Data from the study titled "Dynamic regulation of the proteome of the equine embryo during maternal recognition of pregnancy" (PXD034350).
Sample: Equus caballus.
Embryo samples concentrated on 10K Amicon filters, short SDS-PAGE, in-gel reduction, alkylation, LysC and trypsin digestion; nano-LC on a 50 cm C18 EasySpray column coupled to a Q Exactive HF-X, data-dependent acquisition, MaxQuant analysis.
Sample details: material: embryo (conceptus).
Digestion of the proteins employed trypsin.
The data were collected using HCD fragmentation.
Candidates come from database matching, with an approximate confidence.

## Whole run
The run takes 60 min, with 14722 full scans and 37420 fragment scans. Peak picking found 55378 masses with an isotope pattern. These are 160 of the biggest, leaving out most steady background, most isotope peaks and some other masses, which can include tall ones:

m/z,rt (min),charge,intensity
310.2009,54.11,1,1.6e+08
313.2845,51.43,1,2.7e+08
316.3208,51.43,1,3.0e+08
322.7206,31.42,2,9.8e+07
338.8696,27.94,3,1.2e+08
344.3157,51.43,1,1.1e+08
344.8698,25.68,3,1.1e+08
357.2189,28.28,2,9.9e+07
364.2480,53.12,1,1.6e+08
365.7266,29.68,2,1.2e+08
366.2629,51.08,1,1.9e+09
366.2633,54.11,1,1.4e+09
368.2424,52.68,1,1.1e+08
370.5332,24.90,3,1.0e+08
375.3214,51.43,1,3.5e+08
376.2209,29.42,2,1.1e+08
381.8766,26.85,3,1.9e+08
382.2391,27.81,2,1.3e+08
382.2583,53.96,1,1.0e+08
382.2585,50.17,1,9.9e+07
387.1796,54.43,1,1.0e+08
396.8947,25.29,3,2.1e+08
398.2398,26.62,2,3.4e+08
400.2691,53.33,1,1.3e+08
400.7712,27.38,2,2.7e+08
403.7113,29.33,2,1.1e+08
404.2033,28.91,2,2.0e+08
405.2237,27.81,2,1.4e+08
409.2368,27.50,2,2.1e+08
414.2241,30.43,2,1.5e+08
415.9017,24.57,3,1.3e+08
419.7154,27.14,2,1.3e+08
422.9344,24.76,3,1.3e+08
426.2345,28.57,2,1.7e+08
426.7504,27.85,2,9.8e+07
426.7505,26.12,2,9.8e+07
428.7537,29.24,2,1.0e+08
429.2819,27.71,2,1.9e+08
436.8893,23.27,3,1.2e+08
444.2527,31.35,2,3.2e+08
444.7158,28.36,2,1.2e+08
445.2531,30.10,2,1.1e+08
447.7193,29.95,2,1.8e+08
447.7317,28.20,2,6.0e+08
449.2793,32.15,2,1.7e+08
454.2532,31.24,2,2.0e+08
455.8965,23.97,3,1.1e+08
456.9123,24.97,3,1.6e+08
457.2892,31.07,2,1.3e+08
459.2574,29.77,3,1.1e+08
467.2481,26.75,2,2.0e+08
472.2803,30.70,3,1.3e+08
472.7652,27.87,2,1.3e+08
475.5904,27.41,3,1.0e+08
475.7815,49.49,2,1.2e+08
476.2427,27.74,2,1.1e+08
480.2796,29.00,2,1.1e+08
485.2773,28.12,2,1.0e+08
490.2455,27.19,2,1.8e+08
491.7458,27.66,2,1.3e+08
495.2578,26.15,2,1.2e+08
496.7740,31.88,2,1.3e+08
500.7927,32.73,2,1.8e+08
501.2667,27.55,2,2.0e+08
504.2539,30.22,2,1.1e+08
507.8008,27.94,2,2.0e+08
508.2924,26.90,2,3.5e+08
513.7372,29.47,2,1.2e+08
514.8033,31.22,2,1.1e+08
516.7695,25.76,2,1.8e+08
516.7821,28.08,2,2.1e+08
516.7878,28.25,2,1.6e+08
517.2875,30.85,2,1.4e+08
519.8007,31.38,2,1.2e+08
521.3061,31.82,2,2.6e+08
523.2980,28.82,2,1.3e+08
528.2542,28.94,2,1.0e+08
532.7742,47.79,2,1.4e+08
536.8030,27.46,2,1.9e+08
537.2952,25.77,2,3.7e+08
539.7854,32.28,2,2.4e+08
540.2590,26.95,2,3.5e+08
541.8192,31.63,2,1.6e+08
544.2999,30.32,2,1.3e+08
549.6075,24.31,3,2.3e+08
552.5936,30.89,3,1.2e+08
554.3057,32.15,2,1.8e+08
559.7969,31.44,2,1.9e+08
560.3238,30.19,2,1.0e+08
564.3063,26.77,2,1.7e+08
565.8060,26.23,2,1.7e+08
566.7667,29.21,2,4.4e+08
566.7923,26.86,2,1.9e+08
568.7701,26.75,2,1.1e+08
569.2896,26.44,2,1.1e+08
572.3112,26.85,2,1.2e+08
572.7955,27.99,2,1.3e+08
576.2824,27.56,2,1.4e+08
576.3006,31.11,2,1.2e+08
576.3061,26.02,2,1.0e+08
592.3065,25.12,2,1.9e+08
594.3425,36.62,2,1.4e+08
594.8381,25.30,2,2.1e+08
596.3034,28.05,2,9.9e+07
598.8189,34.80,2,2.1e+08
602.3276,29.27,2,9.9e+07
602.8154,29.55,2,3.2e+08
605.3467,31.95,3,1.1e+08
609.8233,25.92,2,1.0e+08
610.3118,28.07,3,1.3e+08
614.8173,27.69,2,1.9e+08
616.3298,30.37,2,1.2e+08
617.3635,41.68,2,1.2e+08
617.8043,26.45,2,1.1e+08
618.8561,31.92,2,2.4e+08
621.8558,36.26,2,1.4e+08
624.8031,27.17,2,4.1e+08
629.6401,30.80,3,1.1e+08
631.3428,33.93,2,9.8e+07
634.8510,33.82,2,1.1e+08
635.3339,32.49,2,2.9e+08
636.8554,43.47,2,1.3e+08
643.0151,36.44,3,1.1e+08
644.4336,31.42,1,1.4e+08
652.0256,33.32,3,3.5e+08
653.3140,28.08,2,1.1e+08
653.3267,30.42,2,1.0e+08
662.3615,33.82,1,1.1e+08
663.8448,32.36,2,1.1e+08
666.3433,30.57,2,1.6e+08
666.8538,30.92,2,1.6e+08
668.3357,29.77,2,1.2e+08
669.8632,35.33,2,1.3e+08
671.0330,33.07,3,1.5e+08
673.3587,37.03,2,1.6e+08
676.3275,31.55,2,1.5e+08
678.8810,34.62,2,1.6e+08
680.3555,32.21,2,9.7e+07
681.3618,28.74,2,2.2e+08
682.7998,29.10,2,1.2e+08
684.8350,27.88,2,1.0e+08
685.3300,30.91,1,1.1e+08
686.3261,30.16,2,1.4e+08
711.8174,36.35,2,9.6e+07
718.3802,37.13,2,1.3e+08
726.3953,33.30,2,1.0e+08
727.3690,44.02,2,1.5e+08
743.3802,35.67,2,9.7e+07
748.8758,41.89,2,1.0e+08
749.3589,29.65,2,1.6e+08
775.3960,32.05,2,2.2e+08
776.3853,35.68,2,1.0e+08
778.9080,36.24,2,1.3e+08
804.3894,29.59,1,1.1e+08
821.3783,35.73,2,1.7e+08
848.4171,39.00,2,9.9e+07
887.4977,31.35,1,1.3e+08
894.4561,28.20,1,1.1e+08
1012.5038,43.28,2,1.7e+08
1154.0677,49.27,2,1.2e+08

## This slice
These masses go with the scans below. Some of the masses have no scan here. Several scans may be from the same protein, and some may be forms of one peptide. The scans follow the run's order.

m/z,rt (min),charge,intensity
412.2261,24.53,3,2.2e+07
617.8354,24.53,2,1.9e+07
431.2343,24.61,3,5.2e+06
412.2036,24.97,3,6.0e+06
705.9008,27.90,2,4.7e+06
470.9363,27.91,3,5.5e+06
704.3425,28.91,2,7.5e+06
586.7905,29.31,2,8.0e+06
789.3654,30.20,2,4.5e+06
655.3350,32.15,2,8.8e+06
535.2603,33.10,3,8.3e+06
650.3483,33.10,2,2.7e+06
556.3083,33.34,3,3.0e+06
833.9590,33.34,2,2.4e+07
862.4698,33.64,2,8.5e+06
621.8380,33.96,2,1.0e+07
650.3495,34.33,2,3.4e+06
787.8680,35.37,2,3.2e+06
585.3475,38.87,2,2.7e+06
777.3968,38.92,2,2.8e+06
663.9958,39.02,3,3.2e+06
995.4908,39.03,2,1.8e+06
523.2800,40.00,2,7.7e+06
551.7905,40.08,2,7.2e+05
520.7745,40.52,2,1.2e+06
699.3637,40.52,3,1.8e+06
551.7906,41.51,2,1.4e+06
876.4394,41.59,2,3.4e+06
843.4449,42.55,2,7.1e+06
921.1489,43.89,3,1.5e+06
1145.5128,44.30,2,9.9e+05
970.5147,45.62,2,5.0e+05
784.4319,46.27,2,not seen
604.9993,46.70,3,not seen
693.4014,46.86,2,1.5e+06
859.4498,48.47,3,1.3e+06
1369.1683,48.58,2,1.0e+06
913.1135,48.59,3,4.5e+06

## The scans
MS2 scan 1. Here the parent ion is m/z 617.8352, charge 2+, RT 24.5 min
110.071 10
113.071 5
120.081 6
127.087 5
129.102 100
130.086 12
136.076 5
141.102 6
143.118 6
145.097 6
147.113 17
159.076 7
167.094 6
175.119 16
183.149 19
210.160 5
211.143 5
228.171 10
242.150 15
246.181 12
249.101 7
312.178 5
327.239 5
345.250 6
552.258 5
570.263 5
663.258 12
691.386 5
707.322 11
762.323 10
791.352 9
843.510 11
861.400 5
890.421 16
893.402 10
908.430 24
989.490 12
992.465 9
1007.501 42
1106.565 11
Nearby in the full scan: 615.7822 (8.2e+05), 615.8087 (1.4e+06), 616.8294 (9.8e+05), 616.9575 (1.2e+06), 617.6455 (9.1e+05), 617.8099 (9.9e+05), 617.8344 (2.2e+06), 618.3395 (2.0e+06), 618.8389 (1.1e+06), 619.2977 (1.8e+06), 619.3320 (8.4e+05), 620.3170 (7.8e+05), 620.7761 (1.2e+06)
Call: KVVGC[Carbamidomethyl]SC[Carbamidomethyl]VVVK (0.99)
Matched peaks:
| m/z | ion |
|---|---|
| 129.10 | y1-H2O |
| 130.09 | y1-NH3 |
| 147.11 | y1 |
| 210.16 | b2-H2O |
| 211.14 | b2-NH3 |
| 228.17 | b2 |
| 246.18 | y2 |
| 327.24 | b3 |
| 345.25 | y3 |
| 691.39 | y6 |
| 791.35 | b7 |
| 890.42 | b8 |
| 908.43 | y8 |
| 989.49 | b9 |
| 1007.50 | y9 |
| 1106.57 | y10 |

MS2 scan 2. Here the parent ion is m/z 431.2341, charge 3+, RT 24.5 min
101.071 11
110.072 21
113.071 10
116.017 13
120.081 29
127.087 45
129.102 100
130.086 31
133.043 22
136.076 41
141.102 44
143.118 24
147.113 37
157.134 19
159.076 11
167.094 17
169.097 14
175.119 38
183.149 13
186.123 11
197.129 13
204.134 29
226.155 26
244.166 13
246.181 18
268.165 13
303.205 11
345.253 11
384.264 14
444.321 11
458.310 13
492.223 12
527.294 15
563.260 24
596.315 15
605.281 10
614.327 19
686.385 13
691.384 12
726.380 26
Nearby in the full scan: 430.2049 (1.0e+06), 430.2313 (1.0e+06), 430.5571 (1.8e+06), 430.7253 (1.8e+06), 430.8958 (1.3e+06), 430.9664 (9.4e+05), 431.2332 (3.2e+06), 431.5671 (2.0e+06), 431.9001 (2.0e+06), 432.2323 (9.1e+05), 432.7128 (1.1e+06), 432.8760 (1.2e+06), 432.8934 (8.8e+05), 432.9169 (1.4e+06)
Compared with scan 1, this peptide measures about 57.02 Da heavier. The peaks in common include that scan's y1, y2, y3 and y6. Moved by the same mass: scan 1's b3 to 384.26.
Call: [Carbamidomethyl]-KVVGC[Carbamidomethyl]SC[Carbamidomethyl]VVVK (0.80); or K[Carbamidomethyl]VVGC[Carbamidomethyl]SC[Carbamidomethyl]VVVK (0.10)
Positional isomers that this scan does not fully resolve.
Matched peaks under the best match:
| m/z | ion |
|---|---|
| 129.10 | y1-H2O |
| 130.09 | y1-NH3 |
| 133.04 | imm C(cam) |
| 147.11 | y1 |
| 186.12 | b1 |
| 246.18 | y2 |
| 268.17 | b2-NH3 |
| 345.25 | y3 |
| 384.26 | b3 |
| 444.32 | y4 |
| 691.38 | y6 |

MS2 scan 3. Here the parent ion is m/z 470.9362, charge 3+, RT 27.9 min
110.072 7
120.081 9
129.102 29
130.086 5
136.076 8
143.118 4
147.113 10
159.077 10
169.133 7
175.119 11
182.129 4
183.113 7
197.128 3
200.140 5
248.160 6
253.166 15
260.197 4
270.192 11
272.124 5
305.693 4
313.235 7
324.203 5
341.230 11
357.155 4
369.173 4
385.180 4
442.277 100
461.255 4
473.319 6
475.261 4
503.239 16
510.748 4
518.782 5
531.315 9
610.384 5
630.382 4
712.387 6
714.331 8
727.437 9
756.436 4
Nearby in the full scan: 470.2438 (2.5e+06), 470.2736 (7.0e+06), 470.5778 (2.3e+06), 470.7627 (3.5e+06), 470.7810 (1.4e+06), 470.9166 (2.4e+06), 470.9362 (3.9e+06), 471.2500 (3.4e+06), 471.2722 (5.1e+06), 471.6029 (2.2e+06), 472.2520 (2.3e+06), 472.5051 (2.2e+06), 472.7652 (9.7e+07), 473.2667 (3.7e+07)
Call: LKAENQPVGDVLK (0.90)
Matched peaks:
| m/z | ion |
|---|---|
| 129.10 | y1-H2O |
| 130.09 | y1-NH3 |
| 147.11 | y1 |
| 260.20 | y2 |
| 531.32 | y5 |
| 630.38 | y6 |
| 727.44 | y7 |

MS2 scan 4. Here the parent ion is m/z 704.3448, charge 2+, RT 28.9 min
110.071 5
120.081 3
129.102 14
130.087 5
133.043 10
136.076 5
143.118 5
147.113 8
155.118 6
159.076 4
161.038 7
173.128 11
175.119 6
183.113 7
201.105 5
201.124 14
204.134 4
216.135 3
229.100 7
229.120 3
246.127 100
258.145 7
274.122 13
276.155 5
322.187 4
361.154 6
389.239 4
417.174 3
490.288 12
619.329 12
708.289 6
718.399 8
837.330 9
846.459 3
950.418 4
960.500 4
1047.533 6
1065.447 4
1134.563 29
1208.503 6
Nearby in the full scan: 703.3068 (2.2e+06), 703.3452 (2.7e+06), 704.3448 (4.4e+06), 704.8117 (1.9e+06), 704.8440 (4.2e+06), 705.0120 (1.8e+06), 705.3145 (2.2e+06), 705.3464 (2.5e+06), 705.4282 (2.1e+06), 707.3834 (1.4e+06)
Call: C[Carbamidomethyl]ISSNQVETLEK (0.99)
Matched peaks:
| m/z | ion |
|---|---|
| 129.10 | y1-H2O |
| 130.09 | y1-NH3 |
| 133.04 | a1 |
| 147.11 | y1 |
| 173.13 | int(IS-CO) |
| 183.11 | int(IS-H2O) |
| 201.12 | int(IS) |
| 229.12 | int(VE) |
| 246.13 | a2 |
| 258.15 | y2-H2O |
| 274.12 | b2 |
| 276.16 | y2 |
| 361.15 | b3 |
| 389.24 | y3 |
| 417.17 | int(SSNQ) |
| 490.29 | y4 |
| 619.33 | y5 |
| 718.40 | y6 |
| 846.46 | y7 |
| 960.50 | y8 |
| 1047.53 | y9 |
| 1134.56 | y10 |

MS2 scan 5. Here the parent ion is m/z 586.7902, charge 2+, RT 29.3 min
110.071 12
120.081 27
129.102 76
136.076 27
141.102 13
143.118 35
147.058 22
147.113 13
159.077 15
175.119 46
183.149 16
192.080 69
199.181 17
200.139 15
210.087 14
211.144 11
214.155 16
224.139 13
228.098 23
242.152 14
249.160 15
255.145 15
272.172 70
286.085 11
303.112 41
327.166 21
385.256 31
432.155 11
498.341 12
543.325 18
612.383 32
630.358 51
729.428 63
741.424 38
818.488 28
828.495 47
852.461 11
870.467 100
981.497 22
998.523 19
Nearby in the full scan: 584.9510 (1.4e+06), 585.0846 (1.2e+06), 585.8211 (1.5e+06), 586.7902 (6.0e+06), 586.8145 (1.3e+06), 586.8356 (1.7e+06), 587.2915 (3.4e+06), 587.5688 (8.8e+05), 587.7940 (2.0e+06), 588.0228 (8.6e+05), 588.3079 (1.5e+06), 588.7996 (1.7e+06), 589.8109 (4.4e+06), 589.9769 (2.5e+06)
Call: [Carbamyl]-MQEENIIPR (0.85)
Matched peaks:
| m/z | ion |
|---|---|
| 147.06 | a1 |
| 175.12 | y1 |
| 183.15 | int(IP-CO) |
| 211.14 | int(IP) |
| 255.15 | y2-NH3 |
| 272.17 | y2 |
| 286.09 | b2-NH3 |
| 303.11 | b2 |
| 385.26 | y3 |
| 432.16 | b3 |
| 498.34 | y4 |
| 612.38 | y5 |
| 741.42 | y6 |
| 852.46 | y7-H2O |
| 870.47 | y7 |
| 981.50 | y8-NH3 |
| 998.52 | y8 |

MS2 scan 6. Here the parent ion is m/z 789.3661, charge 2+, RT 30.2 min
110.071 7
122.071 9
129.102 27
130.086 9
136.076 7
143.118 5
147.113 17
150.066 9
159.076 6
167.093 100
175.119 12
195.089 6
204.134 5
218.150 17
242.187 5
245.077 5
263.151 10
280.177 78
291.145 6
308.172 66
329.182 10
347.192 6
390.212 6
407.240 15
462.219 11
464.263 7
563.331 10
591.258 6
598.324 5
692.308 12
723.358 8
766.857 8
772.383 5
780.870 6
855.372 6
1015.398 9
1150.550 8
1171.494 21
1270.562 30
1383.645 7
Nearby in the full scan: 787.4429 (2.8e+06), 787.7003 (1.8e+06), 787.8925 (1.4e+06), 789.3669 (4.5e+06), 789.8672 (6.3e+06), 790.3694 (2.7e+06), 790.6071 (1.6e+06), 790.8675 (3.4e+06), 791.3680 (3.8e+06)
Call: [Carbamidomethyl]-HLVGVC[Carbamidomethyl]YTEDEAK (0.50); or H[Carbamidomethyl]LVGVC[Carbamidomethyl]YTEDEAK (0.40)
Positional isomers that this scan does not fully resolve.
Matched peaks under the best match:
| m/z | ion |
|---|---|
| 110.07 | imm H |
| 129.10 | y1-H2O |
| 130.09 | y1-NH3 |
| 136.08 | imm Y |
| 147.11 | y1 |
| 167.09 | a1 |
| 195.09 | b1 |
| 218.15 | y2 |
| 245.08 | int(ED) |
| 280.18 | a2 |
| 308.17 | b2 |
| 329.18 | y3-H2O |
| 347.19 | y3 |
| 407.24 | b3 |
| 462.22 | y4 |
| 464.26 | b4 |
| 563.33 | b5 |
| 591.26 | y5 |
| 692.31 | y6 |
| 723.36 | b6 |
| 855.37 | y7 |
| 1015.40 | y8 |
| 1171.49 | y10 |
| 1270.56 | y11 |
| 1383.65 | y12 |

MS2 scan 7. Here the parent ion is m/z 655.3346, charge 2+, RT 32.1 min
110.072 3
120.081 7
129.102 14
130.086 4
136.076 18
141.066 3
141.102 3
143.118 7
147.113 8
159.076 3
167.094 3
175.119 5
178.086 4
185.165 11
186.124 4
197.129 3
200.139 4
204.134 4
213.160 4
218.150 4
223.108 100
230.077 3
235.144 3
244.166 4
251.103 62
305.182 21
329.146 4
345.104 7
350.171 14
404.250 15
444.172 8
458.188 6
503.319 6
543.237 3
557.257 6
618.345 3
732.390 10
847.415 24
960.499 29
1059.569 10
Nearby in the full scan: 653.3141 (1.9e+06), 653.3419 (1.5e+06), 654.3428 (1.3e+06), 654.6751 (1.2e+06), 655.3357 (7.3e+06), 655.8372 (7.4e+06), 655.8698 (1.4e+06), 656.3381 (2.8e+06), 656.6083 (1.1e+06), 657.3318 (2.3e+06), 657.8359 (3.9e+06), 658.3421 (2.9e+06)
Call: SYVLDNDVVSAK (0.99)
Matched peaks:
| m/z | ion |
|---|---|
| 129.10 | y1-H2O |
| 130.09 | y1-NH3 |
| 136.08 | imm Y |
| 141.07 | int(SA-H2O) |
| 147.11 | y1 |
| 159.08 | int(SA) |
| 185.17 | int(VL-CO) |
| 200.14 | y2-H2O |
| 213.16 | int(VL) |
| 218.15 | y2 |
| 223.11 | a2 |
| 230.08 | int(DN) |
| 251.10 | b2 |
| 305.18 | y3 |
| 329.15 | int(NDV) |
| 345.10 | int(DND) |
| 350.17 | b3 |
| 404.25 | y4 |
| 444.17 | int(DNDV) |
| 458.19 | int(LDND) |
| 503.32 | y5 |
| 618.35 | y6 |
| 732.39 | y7 |
| 847.42 | y8 |
| 960.50 | y9 |
| 1059.57 | y10 |

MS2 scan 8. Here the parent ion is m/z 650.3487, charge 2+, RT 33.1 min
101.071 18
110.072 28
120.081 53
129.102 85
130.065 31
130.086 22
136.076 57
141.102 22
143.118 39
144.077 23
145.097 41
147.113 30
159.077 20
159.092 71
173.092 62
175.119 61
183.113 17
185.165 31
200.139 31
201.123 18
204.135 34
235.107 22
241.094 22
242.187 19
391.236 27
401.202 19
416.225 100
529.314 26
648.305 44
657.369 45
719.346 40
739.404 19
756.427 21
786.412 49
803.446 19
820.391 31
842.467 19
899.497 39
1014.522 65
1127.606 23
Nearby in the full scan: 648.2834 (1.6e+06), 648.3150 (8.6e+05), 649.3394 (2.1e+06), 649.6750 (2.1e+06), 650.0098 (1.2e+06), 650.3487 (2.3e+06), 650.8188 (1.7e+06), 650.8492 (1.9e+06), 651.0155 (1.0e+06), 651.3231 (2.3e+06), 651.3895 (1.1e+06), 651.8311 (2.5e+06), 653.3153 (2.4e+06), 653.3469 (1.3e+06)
Call: no reliable match

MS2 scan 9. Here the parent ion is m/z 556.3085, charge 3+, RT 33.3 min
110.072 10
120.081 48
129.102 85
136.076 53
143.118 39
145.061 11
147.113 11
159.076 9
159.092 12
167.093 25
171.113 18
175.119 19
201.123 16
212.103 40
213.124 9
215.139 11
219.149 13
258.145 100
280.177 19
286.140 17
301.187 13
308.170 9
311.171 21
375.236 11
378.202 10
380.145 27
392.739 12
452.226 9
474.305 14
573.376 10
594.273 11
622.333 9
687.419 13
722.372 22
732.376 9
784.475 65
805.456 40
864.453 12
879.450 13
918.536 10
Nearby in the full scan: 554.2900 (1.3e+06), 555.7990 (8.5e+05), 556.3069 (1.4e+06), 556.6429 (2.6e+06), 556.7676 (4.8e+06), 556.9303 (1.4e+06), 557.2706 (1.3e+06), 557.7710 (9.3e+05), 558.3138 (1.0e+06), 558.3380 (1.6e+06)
Call: VAVSTDPNVPNVVVTR (0.90)
Matched peaks:
| m/z | ion |
|---|---|
| 143.12 | a2 |
| 171.11 | b2 |
| 175.12 | y1 |
| 258.15 | int(AVS) |
| 311.17 | int(PNV) |
| 375.24 | y3 |
| 392.74 | y7(2+) |
| 474.31 | y4 |
| 573.38 | y5 |
| 687.42 | y6 |
| 784.48 | y7 |

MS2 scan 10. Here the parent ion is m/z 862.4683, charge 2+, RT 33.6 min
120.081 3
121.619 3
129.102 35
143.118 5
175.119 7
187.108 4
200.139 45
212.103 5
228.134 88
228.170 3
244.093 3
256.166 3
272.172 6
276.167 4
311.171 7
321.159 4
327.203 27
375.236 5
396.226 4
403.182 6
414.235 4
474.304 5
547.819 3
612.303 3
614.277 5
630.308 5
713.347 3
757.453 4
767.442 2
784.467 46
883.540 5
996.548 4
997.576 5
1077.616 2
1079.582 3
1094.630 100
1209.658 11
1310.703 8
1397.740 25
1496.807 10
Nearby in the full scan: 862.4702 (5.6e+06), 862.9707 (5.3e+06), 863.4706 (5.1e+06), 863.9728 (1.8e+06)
Relative to scan 9, the neutral mass is about 57.02 Da heavier. Shared peaks include scan 9's y1, y3, y4 and y7. Moved by the same mass: that scan's b2 to 228.13.
Call: [Carbamidomethyl]-VAVSTDPNVPNVVVTR (0.70)
Matched peaks:
| m/z | ion |
|---|---|
| 129.10 | a1 |
| 175.12 | y1 |
| 187.11 | int(VS) |
| 200.14 | a2 |
| 212.10 | int(PN) |
| 228.13 | b2 |
| 276.17 | y2 |
| 311.17 | int(PNV) |
| 327.20 | b3 |
| 375.24 | y3 |
| 396.23 | b4-H2O |
| 403.18 | int(VSTD) |
| 414.24 | b4 |
| 474.30 | y4 |
| 547.82 | y10(2+) |
| 612.30 | b6-H2O |
| 630.31 | b6 |
| 767.44 | y7-NH3 |
| 784.47 | y7 |
| 883.54 | y8 |
| 997.58 | y9 |
| 1094.63 | y10 |
| 1209.66 | y11 |
| 1310.70 | y12 |
| 1397.74 | y13 |
| 1496.81 | y14 |

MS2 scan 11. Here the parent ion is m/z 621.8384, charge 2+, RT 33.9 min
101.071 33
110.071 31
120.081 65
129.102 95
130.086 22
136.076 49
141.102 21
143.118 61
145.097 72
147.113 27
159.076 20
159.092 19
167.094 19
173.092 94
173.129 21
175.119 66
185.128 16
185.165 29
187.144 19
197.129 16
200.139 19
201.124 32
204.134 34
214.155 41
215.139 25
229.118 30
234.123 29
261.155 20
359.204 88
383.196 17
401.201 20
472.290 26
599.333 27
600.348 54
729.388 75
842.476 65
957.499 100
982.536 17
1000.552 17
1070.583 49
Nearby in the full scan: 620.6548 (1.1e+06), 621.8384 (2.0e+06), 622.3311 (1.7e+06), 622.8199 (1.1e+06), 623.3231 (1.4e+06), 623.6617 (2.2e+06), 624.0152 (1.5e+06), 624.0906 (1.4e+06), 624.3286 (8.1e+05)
Call: TALDLEQIPSR (0.99)
Matched peaks:
| m/z | ion |
|---|---|
| 101.07 | imm Q |
| 145.10 | a2 |
| 173.09 | b2 |
| 175.12 | y1 |
| 185.13 | int(AL) |
| 201.12 | int(LD-CO) |
| 229.12 | int(LD) |
| 359.20 | y3 |
| 383.20 | b4-H2O |
| 401.20 | b4 |
| 472.29 | y4 |
| 600.35 | y5 |
| 729.39 | y6 |
| 842.48 | y7 |
| 957.50 | y8 |
| 1070.58 | y9 |

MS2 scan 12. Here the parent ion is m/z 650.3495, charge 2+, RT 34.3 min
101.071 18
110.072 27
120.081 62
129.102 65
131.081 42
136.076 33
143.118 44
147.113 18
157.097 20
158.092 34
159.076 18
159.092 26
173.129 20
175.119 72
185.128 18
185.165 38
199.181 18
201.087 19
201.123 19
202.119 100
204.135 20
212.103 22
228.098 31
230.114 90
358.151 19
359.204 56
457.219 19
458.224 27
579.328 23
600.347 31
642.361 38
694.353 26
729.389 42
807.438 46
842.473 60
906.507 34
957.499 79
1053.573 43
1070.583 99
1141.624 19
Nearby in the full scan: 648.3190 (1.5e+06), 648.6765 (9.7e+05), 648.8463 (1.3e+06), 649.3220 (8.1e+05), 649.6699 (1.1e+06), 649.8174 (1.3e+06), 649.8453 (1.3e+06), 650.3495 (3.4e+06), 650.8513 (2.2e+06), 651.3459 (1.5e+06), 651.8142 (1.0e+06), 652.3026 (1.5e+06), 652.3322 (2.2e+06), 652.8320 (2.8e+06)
Against scan 11, this peptide measures about 57.02 Da heavier. Shared peaks include that scan's y1, y3, y5, y6, y7, y8 and y9. Moved by the same mass: scan 11's b2 to 230.11, b4 to 458.22.
Call: [Carbamidomethyl]-TALDLEQIPSR (0.85)
Matched peaks:
| m/z | ion |
|---|---|
| 101.07 | imm Q |
| 131.08 | a1 |
| 158.09 | y1-NH3 |
| 159.08 | b1 |
| 175.12 | y1 |
| 185.13 | int(AL) |
| 202.12 | a2 |
| 212.10 | b2-H2O |
| 230.11 | b2 |
| 359.20 | y3 |
| 458.22 | b4 |
| 600.35 | y5 |
| 729.39 | y6 |
| 842.47 | y7 |
| 957.50 | y8 |
| 1070.58 | y9 |
| 1141.62 | y10 |

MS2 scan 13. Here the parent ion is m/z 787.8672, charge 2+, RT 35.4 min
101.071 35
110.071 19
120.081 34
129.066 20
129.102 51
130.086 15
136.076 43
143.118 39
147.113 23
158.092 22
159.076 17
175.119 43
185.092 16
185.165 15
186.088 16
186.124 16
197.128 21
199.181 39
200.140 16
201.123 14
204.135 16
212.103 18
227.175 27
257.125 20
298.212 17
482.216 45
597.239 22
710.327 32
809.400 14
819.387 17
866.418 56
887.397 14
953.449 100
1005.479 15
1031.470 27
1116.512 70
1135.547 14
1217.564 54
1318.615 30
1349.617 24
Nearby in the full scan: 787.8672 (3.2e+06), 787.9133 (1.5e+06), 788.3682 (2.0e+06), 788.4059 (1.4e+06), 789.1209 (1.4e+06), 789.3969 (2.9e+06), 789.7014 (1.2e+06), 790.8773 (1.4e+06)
Call: AGQTTYSGVIDC[Carbamidomethyl]FR (0.99)
Matched peaks:
| m/z | ion |
|---|---|
| 101.07 | a2 |
| 120.08 | imm F |
| 129.07 | b2 |
| 136.08 | imm Y |
| 158.09 | y1-NH3 |
| 175.12 | y1 |
| 186.09 | int(GQ) |
| 257.13 | b3 |
| 482.22 | y3 |
| 597.24 | y4 |
| 710.33 | y5 |
| 809.40 | y6 |
| 866.42 | y7 |
| 953.45 | y8 |
| 1116.51 | y9 |
| 1217.56 | y10 |
| 1318.62 | y11 |

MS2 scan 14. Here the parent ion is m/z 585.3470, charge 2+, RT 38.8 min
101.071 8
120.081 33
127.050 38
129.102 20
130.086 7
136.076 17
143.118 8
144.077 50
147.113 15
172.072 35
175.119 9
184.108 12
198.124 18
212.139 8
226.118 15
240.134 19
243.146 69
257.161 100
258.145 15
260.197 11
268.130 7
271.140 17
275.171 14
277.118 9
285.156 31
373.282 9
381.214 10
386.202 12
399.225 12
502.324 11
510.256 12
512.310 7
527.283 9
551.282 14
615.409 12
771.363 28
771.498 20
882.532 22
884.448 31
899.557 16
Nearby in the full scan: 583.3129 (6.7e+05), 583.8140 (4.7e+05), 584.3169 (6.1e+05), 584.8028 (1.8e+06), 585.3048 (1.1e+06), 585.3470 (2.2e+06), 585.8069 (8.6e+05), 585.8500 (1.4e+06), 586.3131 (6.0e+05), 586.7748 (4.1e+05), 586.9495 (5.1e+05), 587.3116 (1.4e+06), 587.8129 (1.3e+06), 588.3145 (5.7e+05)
Call: [Carbamidomethyl]-NVQGVIEILK (0.90)
Matched peaks:
| m/z | ion |
|---|---|
| 101.07 | imm Q |
| 129.10 | y1-H2O |
| 130.09 | y1-NH3 |
| 144.08 | a1 |
| 147.11 | y1 |
| 172.07 | b1 |
| 243.15 | a2 |
| 260.20 | y2 |
| 271.14 | b2 |
| 285.16 | int(VQG) |
| 373.28 | y3 |
| 399.23 | int(GVIE) |
| 502.32 | y4 |
| 615.41 | y5 |
| 771.50 | y7 |
| 882.53 | y8-NH3 |
| 899.56 | y8 |

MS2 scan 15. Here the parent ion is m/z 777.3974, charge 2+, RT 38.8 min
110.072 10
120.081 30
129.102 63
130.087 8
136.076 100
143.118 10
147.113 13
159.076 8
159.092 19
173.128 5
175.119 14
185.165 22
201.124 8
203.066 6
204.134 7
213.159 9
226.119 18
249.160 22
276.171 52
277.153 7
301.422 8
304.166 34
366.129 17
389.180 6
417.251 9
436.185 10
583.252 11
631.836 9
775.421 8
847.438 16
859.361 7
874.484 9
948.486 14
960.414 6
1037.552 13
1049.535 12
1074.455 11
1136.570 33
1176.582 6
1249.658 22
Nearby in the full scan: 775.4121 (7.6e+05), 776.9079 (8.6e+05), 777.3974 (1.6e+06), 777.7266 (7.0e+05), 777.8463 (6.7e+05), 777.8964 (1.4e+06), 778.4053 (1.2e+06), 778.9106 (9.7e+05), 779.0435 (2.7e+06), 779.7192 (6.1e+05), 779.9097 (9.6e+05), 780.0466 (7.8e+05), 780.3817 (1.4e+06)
Call: AGYPQYVSEILE[Carbamidomethyl]K (0.35); or AGYPQYVSE[Carbamidomethyl]ILEK (0.35)
Positional isomers that this scan does not fully resolve.
Matched peaks under the best match:
| m/z | ion |
|---|---|
| 129.10 | y1-H2O |
| 130.09 | y1-NH3 |
| 136.08 | imm Y |
| 147.11 | y1 |
| 389.18 | b4 |
| 631.84 | y10(2+) |
| 775.42 | y6 |
| 874.48 | y7 |
| 1037.55 | y8 |

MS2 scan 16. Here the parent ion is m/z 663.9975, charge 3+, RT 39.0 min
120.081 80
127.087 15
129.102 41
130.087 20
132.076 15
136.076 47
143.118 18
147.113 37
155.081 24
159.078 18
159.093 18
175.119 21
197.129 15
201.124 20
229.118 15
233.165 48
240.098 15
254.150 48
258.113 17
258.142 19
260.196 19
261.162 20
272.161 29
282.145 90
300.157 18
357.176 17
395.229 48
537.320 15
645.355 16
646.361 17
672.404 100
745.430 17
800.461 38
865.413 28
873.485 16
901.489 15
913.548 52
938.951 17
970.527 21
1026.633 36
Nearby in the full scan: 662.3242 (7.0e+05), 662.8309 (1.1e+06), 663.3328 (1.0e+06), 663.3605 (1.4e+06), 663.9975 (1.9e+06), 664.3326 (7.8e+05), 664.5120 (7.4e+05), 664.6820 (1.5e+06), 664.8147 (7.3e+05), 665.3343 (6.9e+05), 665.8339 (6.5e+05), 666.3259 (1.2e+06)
Call: LFEC[Carbamidomethyl]DRDQLYYNLLK (0.90)
Matched peaks:
| m/z | ion |
|---|---|
| 120.08 | imm F |
| 129.10 | y1-H2O |
| 130.09 | y1-NH3 |
| 136.08 | imm Y |
| 147.11 | y1 |
| 233.17 | a2 |
| 260.20 | y2 |
| 261.16 | b2 |
| 357.18 | int(DQL) |
| 865.41 | y13(2+) |
| 938.95 | y14(2+) |

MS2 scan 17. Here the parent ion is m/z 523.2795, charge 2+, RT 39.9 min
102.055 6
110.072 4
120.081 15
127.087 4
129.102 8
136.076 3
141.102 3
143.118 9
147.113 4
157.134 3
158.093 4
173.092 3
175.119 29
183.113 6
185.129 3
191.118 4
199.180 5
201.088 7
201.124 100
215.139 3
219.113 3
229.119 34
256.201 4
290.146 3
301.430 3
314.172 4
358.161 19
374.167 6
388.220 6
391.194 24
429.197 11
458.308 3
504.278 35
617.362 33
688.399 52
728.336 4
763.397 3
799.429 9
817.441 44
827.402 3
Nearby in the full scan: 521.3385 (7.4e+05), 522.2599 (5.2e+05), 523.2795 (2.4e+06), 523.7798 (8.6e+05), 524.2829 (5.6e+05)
Call: DLEALITDR (0.99)
Matched peaks:
| m/z | ion |
|---|---|
| 102.06 | imm E |
| 157.13 | int(AL-CO) |
| 158.09 | y1-NH3 |
| 173.09 | int(EA-CO) |
| 175.12 | y1 |
| 185.13 | int(AL) |
| 201.09 | int(EA) |
| 201.12 | a2 |
| 215.14 | int(IT) |
| 229.12 | b2 |
| 290.15 | y2 |
| 314.17 | int(LEA) |
| 358.16 | b3 |
| 374.17 | y3-NH3 |
| 391.19 | y3 |
| 429.20 | b4 |
| 504.28 | y4 |
| 617.36 | y5 |
| 688.40 | y6 |
| 799.43 | y7-H2O |
| 817.44 | y7 |

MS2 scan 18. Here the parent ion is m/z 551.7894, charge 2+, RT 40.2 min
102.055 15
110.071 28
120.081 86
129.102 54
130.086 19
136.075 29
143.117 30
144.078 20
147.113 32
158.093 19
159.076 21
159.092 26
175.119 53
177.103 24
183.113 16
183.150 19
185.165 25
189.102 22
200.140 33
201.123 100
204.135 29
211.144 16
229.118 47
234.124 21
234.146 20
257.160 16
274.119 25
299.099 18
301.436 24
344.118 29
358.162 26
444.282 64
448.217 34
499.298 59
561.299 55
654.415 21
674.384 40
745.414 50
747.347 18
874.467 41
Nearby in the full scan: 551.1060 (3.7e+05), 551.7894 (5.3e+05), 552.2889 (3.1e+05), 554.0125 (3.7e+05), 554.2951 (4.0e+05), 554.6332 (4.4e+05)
Relative to scan 17, the neutral mass is about 57.02 Da heavier. The peaks in common include that scan's b2, b3 and y1. Moved by the same mass: scan 17's y3 to 448.22, y4 to 561.30, y5 to 674.38, y6 to 745.41, y7 to 874.47.
Call: DLEALITD[Carbamidomethyl]R (0.75)
Matched peaks:
| m/z | ion |
|---|---|
| 102.06 | imm E |
| 158.09 | y1-NH3 |
| 175.12 | y1 |
| 201.12 | a2 |
| 229.12 | b2 |
| 358.16 | b3 |
| 448.22 | y3 |
| 561.30 | y4 |
| 674.38 | y5 |
| 745.41 | y6 |
| 874.47 | y7 |

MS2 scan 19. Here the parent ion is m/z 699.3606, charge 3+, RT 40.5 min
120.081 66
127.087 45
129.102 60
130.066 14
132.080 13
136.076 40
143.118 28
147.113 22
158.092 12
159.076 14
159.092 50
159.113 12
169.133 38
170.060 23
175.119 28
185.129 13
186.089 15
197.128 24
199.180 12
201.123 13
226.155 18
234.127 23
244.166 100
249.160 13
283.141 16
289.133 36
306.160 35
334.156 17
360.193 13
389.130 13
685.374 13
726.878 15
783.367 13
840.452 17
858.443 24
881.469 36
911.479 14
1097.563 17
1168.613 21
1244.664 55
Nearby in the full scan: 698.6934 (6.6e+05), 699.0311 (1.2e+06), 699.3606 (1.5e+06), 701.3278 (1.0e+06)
Call: WFYIDFGGVKPAGSEPVPK as its M+2 isotope (0.90)
Matched peaks:
| m/z | ion |
|---|---|
| 120.08 | imm F |
| 129.10 | y1-H2O |
| 136.08 | imm Y |
| 147.11 | y1 |
| 159.09 | imm W |
| 226.16 | y2-H2O |
| 244.17 | y2 |
| 306.16 | a2 |
| 334.16 | b2 |
| 685.37 | y14(2+) |
| 881.47 | y9 |

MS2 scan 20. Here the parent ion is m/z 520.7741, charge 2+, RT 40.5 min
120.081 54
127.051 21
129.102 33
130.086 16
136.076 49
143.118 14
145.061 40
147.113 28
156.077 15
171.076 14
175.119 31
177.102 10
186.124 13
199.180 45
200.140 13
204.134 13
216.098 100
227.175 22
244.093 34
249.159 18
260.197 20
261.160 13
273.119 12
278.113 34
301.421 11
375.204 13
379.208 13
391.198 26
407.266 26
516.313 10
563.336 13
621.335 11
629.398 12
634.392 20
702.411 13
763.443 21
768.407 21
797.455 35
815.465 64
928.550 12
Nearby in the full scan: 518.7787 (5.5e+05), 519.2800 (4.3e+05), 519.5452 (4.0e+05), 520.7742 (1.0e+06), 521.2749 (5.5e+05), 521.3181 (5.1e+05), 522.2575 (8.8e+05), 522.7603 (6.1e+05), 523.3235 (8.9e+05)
Call: D[Carbamidomethyl]AYNIFLK (0.40); or [Carbamidomethyl]-DAYNIFLK (0.35)
Positional isomers that this scan does not fully resolve.
Matched peaks under the best match:
| m/z | ion |
|---|---|
| 120.08 | imm F |
| 129.10 | y1-H2O |
| 130.09 | y1-NH3 |
| 136.08 | imm Y |
| 145.06 | a1 |
| 147.11 | y1 |
| 216.10 | a2 |
| 244.09 | b2 |
| 260.20 | y2 |
| 261.16 | int(IF) |
| 278.11 | int(YN) |
| 375.20 | int(NIF) |
| 391.20 | int(YNI) |
| 407.27 | y3 |
| 634.39 | y5 |
| 797.46 | y6 |

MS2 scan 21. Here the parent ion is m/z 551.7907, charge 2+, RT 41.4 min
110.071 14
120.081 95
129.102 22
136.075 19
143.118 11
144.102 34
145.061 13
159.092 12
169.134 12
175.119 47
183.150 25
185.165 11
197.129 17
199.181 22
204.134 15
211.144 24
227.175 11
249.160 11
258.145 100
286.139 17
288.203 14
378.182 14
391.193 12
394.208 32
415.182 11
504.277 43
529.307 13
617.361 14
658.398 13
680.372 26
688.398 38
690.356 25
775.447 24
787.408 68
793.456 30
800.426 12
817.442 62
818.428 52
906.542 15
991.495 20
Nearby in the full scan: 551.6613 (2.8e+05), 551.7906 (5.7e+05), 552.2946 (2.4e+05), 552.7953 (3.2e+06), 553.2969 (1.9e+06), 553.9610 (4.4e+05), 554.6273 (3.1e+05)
Call: D[Carbamidomethyl]LEALITDR (0.45); or [Carbamidomethyl]-DLEALITDR (0.25)
Positional isomers that this scan does not fully resolve.
Matched peaks under the best match:
| m/z | ion |
|---|---|
| 145.06 | a1 |
| 175.12 | y1 |
| 258.15 | a2 |
| 286.14 | b2 |
| 391.19 | y3 |
| 415.18 | b3 |
| 504.28 | y4 |
| 617.36 | y5 |
| 688.40 | y6 |
| 817.44 | y7 |

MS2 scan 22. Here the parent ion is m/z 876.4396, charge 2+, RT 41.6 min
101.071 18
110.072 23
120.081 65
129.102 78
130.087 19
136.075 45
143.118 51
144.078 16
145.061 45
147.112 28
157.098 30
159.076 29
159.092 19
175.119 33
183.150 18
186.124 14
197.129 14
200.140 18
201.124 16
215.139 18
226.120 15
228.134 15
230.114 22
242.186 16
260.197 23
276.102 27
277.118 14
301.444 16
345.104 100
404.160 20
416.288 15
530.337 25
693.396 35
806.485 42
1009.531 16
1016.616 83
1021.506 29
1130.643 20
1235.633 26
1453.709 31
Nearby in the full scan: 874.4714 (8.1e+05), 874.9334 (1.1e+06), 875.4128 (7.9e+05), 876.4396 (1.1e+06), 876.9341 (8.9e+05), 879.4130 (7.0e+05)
Call: [Carbamyl]-TMQLTISDLESTLEK (0.40)
Matched peaks:
| m/z | ion |
|---|---|
| 101.07 | imm Q |
| 129.10 | y1-H2O |
| 130.09 | y1-NH3 |
| 145.06 | b1 |
| 147.11 | y1 |
| 276.10 | b2 |
| 404.16 | b3 |
| 1021.51 | y9 |
| 1235.63 | y11 |

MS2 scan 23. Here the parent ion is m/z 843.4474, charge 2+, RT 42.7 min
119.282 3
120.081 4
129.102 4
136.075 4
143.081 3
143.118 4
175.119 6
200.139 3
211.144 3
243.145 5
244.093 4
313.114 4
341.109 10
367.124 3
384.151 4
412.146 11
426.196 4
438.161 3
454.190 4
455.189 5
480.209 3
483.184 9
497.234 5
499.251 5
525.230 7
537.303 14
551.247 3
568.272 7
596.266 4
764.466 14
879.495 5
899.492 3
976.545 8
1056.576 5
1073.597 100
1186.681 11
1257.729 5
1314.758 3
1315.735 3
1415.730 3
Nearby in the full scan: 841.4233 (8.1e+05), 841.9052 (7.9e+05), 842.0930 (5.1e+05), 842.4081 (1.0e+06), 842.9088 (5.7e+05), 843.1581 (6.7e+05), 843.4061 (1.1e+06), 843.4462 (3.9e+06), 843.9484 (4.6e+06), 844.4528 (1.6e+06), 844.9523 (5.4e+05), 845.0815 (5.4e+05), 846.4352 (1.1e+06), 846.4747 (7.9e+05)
Call: AANN[Deamidated]GALPPDLSYIIR (0.45); or AAN[Deamidated]NGALPPDLSYIIR (0.45)
Positional isomers that this scan does not fully resolve.
Matched peaks under the best match:
| m/z | ion |
|---|---|
| 136.08 | imm Y |
| 143.08 | b2 |
| 175.12 | y1 |
| 211.14 | int(LP) |
| 244.09 | int(N[Deamidated]GA) |
| 412.15 | b5-NH3 |
| 483.18 | b6-NH3 |
| 537.30 | y9(2+) |
| 596.27 | b7-NH3 |
| 764.47 | y6 |
| 879.50 | y7 |
| 976.55 | y8 |
| 1056.58 | y9-NH3 |
| 1073.60 | y9 |
| 1186.68 | y10 |
| 1257.73 | y11 |

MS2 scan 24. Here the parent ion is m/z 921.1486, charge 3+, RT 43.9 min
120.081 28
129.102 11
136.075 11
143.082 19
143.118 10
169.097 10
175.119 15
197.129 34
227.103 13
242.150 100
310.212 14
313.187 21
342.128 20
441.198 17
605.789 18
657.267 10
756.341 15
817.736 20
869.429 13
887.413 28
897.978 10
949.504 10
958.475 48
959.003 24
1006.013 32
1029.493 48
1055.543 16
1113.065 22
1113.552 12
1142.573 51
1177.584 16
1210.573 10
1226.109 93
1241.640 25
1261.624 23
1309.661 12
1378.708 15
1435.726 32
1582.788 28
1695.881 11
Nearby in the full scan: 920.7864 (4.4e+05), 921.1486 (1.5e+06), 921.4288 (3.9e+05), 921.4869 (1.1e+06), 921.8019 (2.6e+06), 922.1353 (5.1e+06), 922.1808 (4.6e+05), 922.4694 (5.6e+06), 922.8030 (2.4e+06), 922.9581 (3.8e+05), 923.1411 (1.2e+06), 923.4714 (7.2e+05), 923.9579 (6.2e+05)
Call: LTLVC[Carbamidomethyl]STAPGPLELDLTGD[Carbamidomethyl]LESFKK (0.10); or LTLVC[Carbamidomethyl]STAPGPLELDLTGDLE[Carbamidomethyl]SFKK (0.10); or LTLVC[Carbamidomethyl]STAPGPLELD[Carbamidomethyl]LTGDLESFKK (0.10)
Positional isomers that this scan does not fully resolve.
Matched peaks under the best match:
| m/z | ion |
|---|---|
| 120.08 | imm F |
| 129.10 | y1-H2O |
| 197.13 | b2-H2O |
| 310.21 | b3-H2O |
| 949.50 | y17-H2O(2+) |
| 1309.66 | y11 |

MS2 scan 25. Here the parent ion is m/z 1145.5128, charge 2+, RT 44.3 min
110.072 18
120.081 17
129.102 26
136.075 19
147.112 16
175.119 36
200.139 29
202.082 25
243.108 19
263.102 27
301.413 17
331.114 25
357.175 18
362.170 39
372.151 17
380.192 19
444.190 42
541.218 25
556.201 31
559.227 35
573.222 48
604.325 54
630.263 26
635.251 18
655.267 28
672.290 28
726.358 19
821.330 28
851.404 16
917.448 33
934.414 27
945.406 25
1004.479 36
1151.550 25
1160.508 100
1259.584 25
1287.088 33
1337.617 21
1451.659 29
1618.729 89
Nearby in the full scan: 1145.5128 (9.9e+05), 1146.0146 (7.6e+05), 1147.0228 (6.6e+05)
Call: NSNQEVPFDVPELWDEDEK (0.99)
Matched peaks:
| m/z | ion |
|---|---|
| 120.08 | imm F |
| 129.10 | y1-H2O |
| 147.11 | y1 |
| 202.08 | b2 |
| 243.11 | int(NQ) |
| 263.10 | int(FD) |
| 357.18 | int(QEV) |
| 362.17 | int(FDV) |
| 372.15 | int(NQE) |
| 556.20 | b5-NH3 |
| 573.22 | b5 |
| 635.25 | y5 |
| 655.27 | b6-NH3 |
| 672.29 | b6 |
| 821.33 | y6 |
| 934.41 | y7 |
| 1160.51 | y9 |
| 1259.58 | y10 |
| 1618.73 | y13 |

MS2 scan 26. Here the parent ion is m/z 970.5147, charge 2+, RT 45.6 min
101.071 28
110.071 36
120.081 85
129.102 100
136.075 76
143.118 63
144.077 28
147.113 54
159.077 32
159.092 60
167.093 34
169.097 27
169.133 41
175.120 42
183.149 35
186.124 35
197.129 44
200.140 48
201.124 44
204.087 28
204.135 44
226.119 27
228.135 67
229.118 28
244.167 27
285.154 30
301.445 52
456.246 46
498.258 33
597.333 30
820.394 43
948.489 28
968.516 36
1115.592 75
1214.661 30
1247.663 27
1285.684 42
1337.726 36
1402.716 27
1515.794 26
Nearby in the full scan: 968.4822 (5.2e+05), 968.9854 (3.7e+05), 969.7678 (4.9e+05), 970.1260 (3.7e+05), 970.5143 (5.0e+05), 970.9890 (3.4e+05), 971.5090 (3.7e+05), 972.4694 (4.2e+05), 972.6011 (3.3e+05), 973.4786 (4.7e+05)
Call: DLPVTEAVFSALVTGH[Carbamidomethyl]AR (0.35)
Matched peaks:
| m/z | ion |
|---|---|
| 110.07 | imm H |
| 120.08 | imm F |
| 175.12 | y1 |
| 201.12 | a2 |
| 229.12 | b2 |
| 498.26 | int(PVTEA) |
| 968.52 | y9 |
| 1115.59 | y10 |
| 1214.66 | y11 |
| 1285.68 | y12 |
| 1515.79 | y14 |

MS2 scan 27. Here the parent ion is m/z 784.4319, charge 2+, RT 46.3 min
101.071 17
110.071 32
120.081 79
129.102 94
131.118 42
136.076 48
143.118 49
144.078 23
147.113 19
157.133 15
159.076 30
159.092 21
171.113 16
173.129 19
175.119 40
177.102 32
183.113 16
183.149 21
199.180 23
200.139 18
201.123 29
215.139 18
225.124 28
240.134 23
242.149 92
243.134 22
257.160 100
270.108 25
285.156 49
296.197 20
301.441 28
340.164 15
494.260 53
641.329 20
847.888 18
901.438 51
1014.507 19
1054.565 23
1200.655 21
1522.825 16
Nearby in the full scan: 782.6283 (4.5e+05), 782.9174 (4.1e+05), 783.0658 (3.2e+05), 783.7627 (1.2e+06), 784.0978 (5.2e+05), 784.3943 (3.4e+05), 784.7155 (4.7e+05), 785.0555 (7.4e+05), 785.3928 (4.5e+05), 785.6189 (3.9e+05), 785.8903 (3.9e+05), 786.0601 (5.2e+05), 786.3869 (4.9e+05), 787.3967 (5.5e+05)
Call: [Carbamidomethyl]-NIIGVIPYFPYSK (0.35)
Matched peaks:
| m/z | ion |
|---|---|
| 120.08 | imm F |
| 129.10 | y1-H2O |
| 136.08 | imm Y |
| 144.08 | a1 |
| 147.11 | y1 |
| 257.16 | a2 |
| 285.16 | b2 |
| 494.26 | y4 |
| 641.33 | y5 |
| 901.44 | y7 |

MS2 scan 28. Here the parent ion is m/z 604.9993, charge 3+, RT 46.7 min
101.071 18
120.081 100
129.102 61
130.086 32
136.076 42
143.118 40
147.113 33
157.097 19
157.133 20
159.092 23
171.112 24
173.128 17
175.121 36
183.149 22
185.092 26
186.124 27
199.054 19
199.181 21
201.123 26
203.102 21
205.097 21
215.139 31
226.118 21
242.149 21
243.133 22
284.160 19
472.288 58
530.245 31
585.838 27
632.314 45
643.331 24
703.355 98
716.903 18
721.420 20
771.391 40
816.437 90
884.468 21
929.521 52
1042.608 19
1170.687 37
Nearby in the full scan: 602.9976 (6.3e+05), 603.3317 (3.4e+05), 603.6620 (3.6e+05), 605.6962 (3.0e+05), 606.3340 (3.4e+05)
Call: LEDTALQILLAC[Carbamidomethyl]PISR (0.99)
Matched peaks:
| m/z | ion |
|---|---|
| 101.07 | imm Q |
| 173.13 | int(IS-CO) |
| 175.12 | y1 |
| 201.12 | int(IS) |
| 215.14 | a2 |
| 242.15 | int(LQ) |
| 243.13 | b2 |
| 472.29 | y4 |
| 530.25 | b5 |
| 585.84 | y10(2+) |
| 632.31 | y5 |
| 643.33 | b6 |
| 703.36 | y6 |
| 771.39 | b7 |
| 816.44 | y7 |
| 884.47 | b8 |
| 929.52 | y8 |
| 1042.61 | y9 |

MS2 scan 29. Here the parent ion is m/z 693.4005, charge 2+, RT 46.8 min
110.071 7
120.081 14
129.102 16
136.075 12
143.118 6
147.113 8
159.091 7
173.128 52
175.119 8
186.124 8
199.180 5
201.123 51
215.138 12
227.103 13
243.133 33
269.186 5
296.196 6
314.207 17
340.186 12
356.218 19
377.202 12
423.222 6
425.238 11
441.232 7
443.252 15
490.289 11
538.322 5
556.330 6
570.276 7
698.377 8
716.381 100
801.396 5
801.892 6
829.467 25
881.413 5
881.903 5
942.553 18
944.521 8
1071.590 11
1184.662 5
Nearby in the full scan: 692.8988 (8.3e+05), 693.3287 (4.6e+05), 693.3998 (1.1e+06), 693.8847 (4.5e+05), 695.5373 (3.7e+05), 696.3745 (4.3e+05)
Call: SLLELIPELTEK as its M+1 isotope (0.99)
Matched peaks:
| m/z | ion |
|---|---|
| 129.10 | y1-H2O |
| 147.11 | y1 |
| 173.13 | a2 |
| 201.12 | b2 |
| 215.14 | int(LT) |
| 227.10 | int(PE) |
| 243.13 | int(LE) |
| 296.20 | b3-H2O |
| 314.21 | b3 |
| 340.19 | int(IPE) |
| 356.22 | int(LLE) |
| 377.20 | y3 |
| 425.24 | b4-H2O |
| 441.23 | int(PELT) |
| 443.25 | b4 |
| 490.29 | y4 |
| 538.32 | b5-H2O |
| 556.33 | b5 |
| 570.28 | int(PELTE) |
| 698.38 | y6-H2O |
| 716.38 | y6 |
| 829.47 | y7 |
| 942.55 | y8 |
| 1071.59 | y9 |

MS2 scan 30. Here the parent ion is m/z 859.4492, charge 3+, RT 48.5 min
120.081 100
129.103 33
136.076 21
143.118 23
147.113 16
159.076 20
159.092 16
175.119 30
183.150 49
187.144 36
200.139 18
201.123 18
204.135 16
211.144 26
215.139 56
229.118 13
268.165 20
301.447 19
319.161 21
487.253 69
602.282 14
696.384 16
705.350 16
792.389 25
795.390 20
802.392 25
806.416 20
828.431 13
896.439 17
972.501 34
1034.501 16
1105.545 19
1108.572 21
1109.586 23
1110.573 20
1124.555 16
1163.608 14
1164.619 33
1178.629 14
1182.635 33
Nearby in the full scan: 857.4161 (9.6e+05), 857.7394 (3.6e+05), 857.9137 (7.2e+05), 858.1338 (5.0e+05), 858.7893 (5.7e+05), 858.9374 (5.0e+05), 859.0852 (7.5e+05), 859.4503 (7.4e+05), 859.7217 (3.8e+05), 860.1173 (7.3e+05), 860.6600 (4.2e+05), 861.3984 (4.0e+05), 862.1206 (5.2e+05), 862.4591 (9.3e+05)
Call: LTLVC[Carbamidomethyl]STAPGPLELDLTGDLESFK (0.60)
Matched peaks:
| m/z | ion |
|---|---|
| 120.08 | imm F |
| 129.10 | y1-H2O |
| 147.11 | y1 |
| 187.14 | a2 |
| 215.14 | b2 |
| 268.17 | int(GPL) |
| 795.39 | y7 |
| 828.43 | b8-H2O |
| 896.44 | y8 |
| 1124.56 | y10 |

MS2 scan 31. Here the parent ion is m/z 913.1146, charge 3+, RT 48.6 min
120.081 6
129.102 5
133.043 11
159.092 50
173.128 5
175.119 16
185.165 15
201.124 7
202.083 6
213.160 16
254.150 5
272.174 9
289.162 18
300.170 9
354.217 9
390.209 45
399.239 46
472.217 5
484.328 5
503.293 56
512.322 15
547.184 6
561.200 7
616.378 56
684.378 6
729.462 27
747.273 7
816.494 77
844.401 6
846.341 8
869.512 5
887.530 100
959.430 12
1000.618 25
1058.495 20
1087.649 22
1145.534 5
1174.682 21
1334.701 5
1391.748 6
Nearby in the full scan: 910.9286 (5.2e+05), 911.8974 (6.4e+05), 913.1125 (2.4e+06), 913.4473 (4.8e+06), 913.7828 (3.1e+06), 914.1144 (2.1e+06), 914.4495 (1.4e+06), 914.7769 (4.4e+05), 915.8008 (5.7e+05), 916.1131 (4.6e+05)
Call: VLWLGDC[Carbamidomethyl]DVSNSGC[Carbamidomethyl]SSLASLLLTNR (0.75)
Matched peaks:
| m/z | ion |
|---|---|
| 133.04 | imm C(cam) |
| 159.09 | imm W |
| 173.13 | int(SL-CO) |
| 175.12 | y1 |
| 185.17 | a2 |
| 201.12 | int(SL) |
| 202.08 | int(SN) |
| 213.16 | b2 |
| 272.17 | int(LW-CO) |
| 289.16 | y2 |
| 300.17 | int(LW) |
| 390.21 | y3 |
| 399.24 | b3 |
| 472.22 | int(WLGD) |
| 484.33 | a4 |
| 503.29 | y4 |
| 512.32 | b4 |
| 616.38 | y5 |
| 684.38 | b6 |
| 729.46 | y6 |
| 816.49 | y7 |
| 844.40 | b7 |
| 869.51 | y8-H2O |
| 887.53 | y8 |
| 959.43 | b8 |
| 1000.62 | y9 |
| 1058.50 | b9 |
| 1087.65 | y10 |
| 1145.53 | b10 |
| 1174.68 | y11 |
| 1334.70 | y12 |

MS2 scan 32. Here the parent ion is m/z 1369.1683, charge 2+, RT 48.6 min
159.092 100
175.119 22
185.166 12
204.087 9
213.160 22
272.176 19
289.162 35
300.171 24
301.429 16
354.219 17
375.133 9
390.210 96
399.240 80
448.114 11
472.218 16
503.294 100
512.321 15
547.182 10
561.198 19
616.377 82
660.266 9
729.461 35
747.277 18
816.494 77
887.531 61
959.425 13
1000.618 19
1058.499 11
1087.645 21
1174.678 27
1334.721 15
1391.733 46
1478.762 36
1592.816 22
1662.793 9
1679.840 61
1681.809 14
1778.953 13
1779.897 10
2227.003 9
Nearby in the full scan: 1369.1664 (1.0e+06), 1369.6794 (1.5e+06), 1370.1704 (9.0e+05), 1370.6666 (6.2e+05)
Call: VLWLGDC[Carbamidomethyl]DVSNSGC[Carbamidomethyl]SSLASLLLTNR (0.75)
Matched peaks:
| m/z | ion |
|---|---|
| 159.09 | imm W |
| 175.12 | y1 |
| 185.17 | a2 |
| 213.16 | b2 |
| 272.18 | int(LW-CO) |
| 289.16 | y2 |
| 300.17 | int(LW) |
| 375.13 | int(C[Carbamidomethyl]DV) |
| 390.21 | y3 |
| 399.24 | b3 |
| 448.11 | int(GDC[Carbamidomethyl]D) |
| 472.22 | int(WLGD) |
| 503.29 | y4 |
| 512.32 | b4 |
| 616.38 | y5 |
| 729.46 | y6 |
| 816.49 | y7 |
| 887.53 | y8 |
| 959.43 | b8 |
| 1000.62 | y9 |
| 1058.50 | b9 |
| 1087.65 | y10 |
| 1174.68 | y11 |
| 1334.72 | y12 |
| 1391.73 | y13 |
| 1478.76 | y14 |
| 1592.82 | y15 |
| 1679.84 | y16 |

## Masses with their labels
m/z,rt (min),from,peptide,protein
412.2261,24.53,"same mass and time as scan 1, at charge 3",KVVGC[Carbamidomethyl]SC[Carbamidomethyl]VVVK,RPS12
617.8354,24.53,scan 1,KVVGC[Carbamidomethyl]SC[Carbamidomethyl]VVVK,RPS12
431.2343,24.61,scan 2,[Carbamidomethyl]-KVVGC[Carbamidomethyl]SC[Carbamidomethyl]VVVK (site uncertain),RPS12
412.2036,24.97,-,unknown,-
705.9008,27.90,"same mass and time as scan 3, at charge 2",LKAENQPVGDVLK,LRPPRC
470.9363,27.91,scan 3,LKAENQPVGDVLK,LRPPRC
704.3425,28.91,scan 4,C[Carbamidomethyl]ISSNQVETLEK,LRPPRC
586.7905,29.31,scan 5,[Carbamyl]-MQEENIIPR,LRPPRC
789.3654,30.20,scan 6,[Carbamidomethyl]-HLVGVC[Carbamidomethyl]YTEDEAK (site uncertain),CYC1
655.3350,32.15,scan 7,SYVLDNDVVSAK,LRPPRC
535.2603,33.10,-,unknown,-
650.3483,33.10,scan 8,unknown,-
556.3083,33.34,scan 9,VAVSTDPNVPNVVVTR,ARHGDIA
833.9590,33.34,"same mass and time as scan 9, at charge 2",VAVSTDPNVPNVVVTR,ARHGDIA
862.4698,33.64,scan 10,[Carbamidomethyl]-VAVSTDPNVPNVVVTR (uncertain),"ARHGDIA, if the peptide is right"
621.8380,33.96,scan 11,TALDLEQIPSR,LRPPRC
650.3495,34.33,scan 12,[Carbamidomethyl]-TALDLEQIPSR,LRPPRC
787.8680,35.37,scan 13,AGQTTYSGVIDC[Carbamidomethyl]FR,SLC25A13
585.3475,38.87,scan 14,[Carbamidomethyl]-NVQGVIEILK,LRPPRC
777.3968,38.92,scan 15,AGYPQYVSEILE[Carbamidomethyl]K (only a guess),"LRPPRC, if the peptide is right"
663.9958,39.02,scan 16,LFEC[Carbamidomethyl]DRDQLYYNLLK,LRPPRC
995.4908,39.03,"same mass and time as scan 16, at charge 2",LFEC[Carbamidomethyl]DRDQLYYNLLK,LRPPRC
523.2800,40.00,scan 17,DLEALITDR,PGM1
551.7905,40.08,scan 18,DLEALITD[Carbamidomethyl]R (uncertain),"PGM1, if the peptide is right"
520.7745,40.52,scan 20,D[Carbamidomethyl]AYNIFLK (only a guess),"LRPPRC, if the peptide is right"
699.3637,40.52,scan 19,WFYIDFGGVKPAGSEPVPK as its M+2 isotope,SLC25A13
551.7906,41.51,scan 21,D[Carbamidomethyl]LEALITDR (only a guess),"PGM1, if the peptide is right"
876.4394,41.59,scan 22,[Carbamyl]-TMQLTISDLESTLEK (only a guess),"LRPPRC, if the peptide is right"
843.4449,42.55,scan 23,AANN[Deamidated]GALPPDLSYIIR (site uncertain),CYC1
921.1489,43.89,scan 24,LTLVC[Carbamidomethyl]STAPGPLELDLTGD[Carbamidomethyl]LESFKK (only a guess),"ARHGDIA, if the peptide is right"
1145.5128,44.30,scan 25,NSNQEVPFDVPELWDEDEK,LRPPRC
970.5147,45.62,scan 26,DLPVTEAVFSALVTGH[Carbamidomethyl]AR (only a guess),"LRPPRC, if the peptide is right"
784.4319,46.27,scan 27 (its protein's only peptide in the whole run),[Carbamidomethyl]-NIIGVIPYFPYSK (only a guess),"PRPSAP1, if the peptide is right (rests on one peptide)"
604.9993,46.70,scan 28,LEDTALQILLAC[Carbamidomethyl]PISR,LRPPRC
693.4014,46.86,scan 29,SLLELIPELTEK as its M+1 isotope,LRPPRC
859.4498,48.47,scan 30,LTLVC[Carbamidomethyl]STAPGPLELDLTGDLESFK (uncertain),"ARHGDIA, if the peptide is right"
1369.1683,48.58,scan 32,VLWLGDC[Carbamidomethyl]DVSNSGC[Carbamidomethyl]SSLASLLLTNR (uncertain),-
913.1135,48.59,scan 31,VLWLGDC[Carbamidomethyl]DVSNSGC[Carbamidomethyl]SSLASLLLTNR (uncertain),-

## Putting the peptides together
- Scans 3, 4, 5, 7, 11, 12, 14, 16, 25, 28 and 29: 10 peptides of Leucine-rich PPR motif-containing protein, mitochondrial (LRPPRC, F6YN63). These scans cover residues 351-366, 455-464, 657-669, 916-927, 935-949, 967-975, 988-1006, 1114-1124, 1291-1302 and 1312-1323 of its 1379 residues. Scans 15, 20, 22 and 26 may belong here too.
- Scans 6 and 23: 2 peptides of Cytochrome c1, heme protein, mitochondrial (CYC1, A0A9L0R7C9). These scans cover residues 190-202 and 243-258 of its 381 residues.
- Scans 13 and 19: 2 peptides of Electrogenic aspartate/glutamate antiporter SLC25A13, mitochondrial (SLC25A13, A0A3Q2KTP4). These scans cover residues 566-579 and 618-636 of its 687 residues.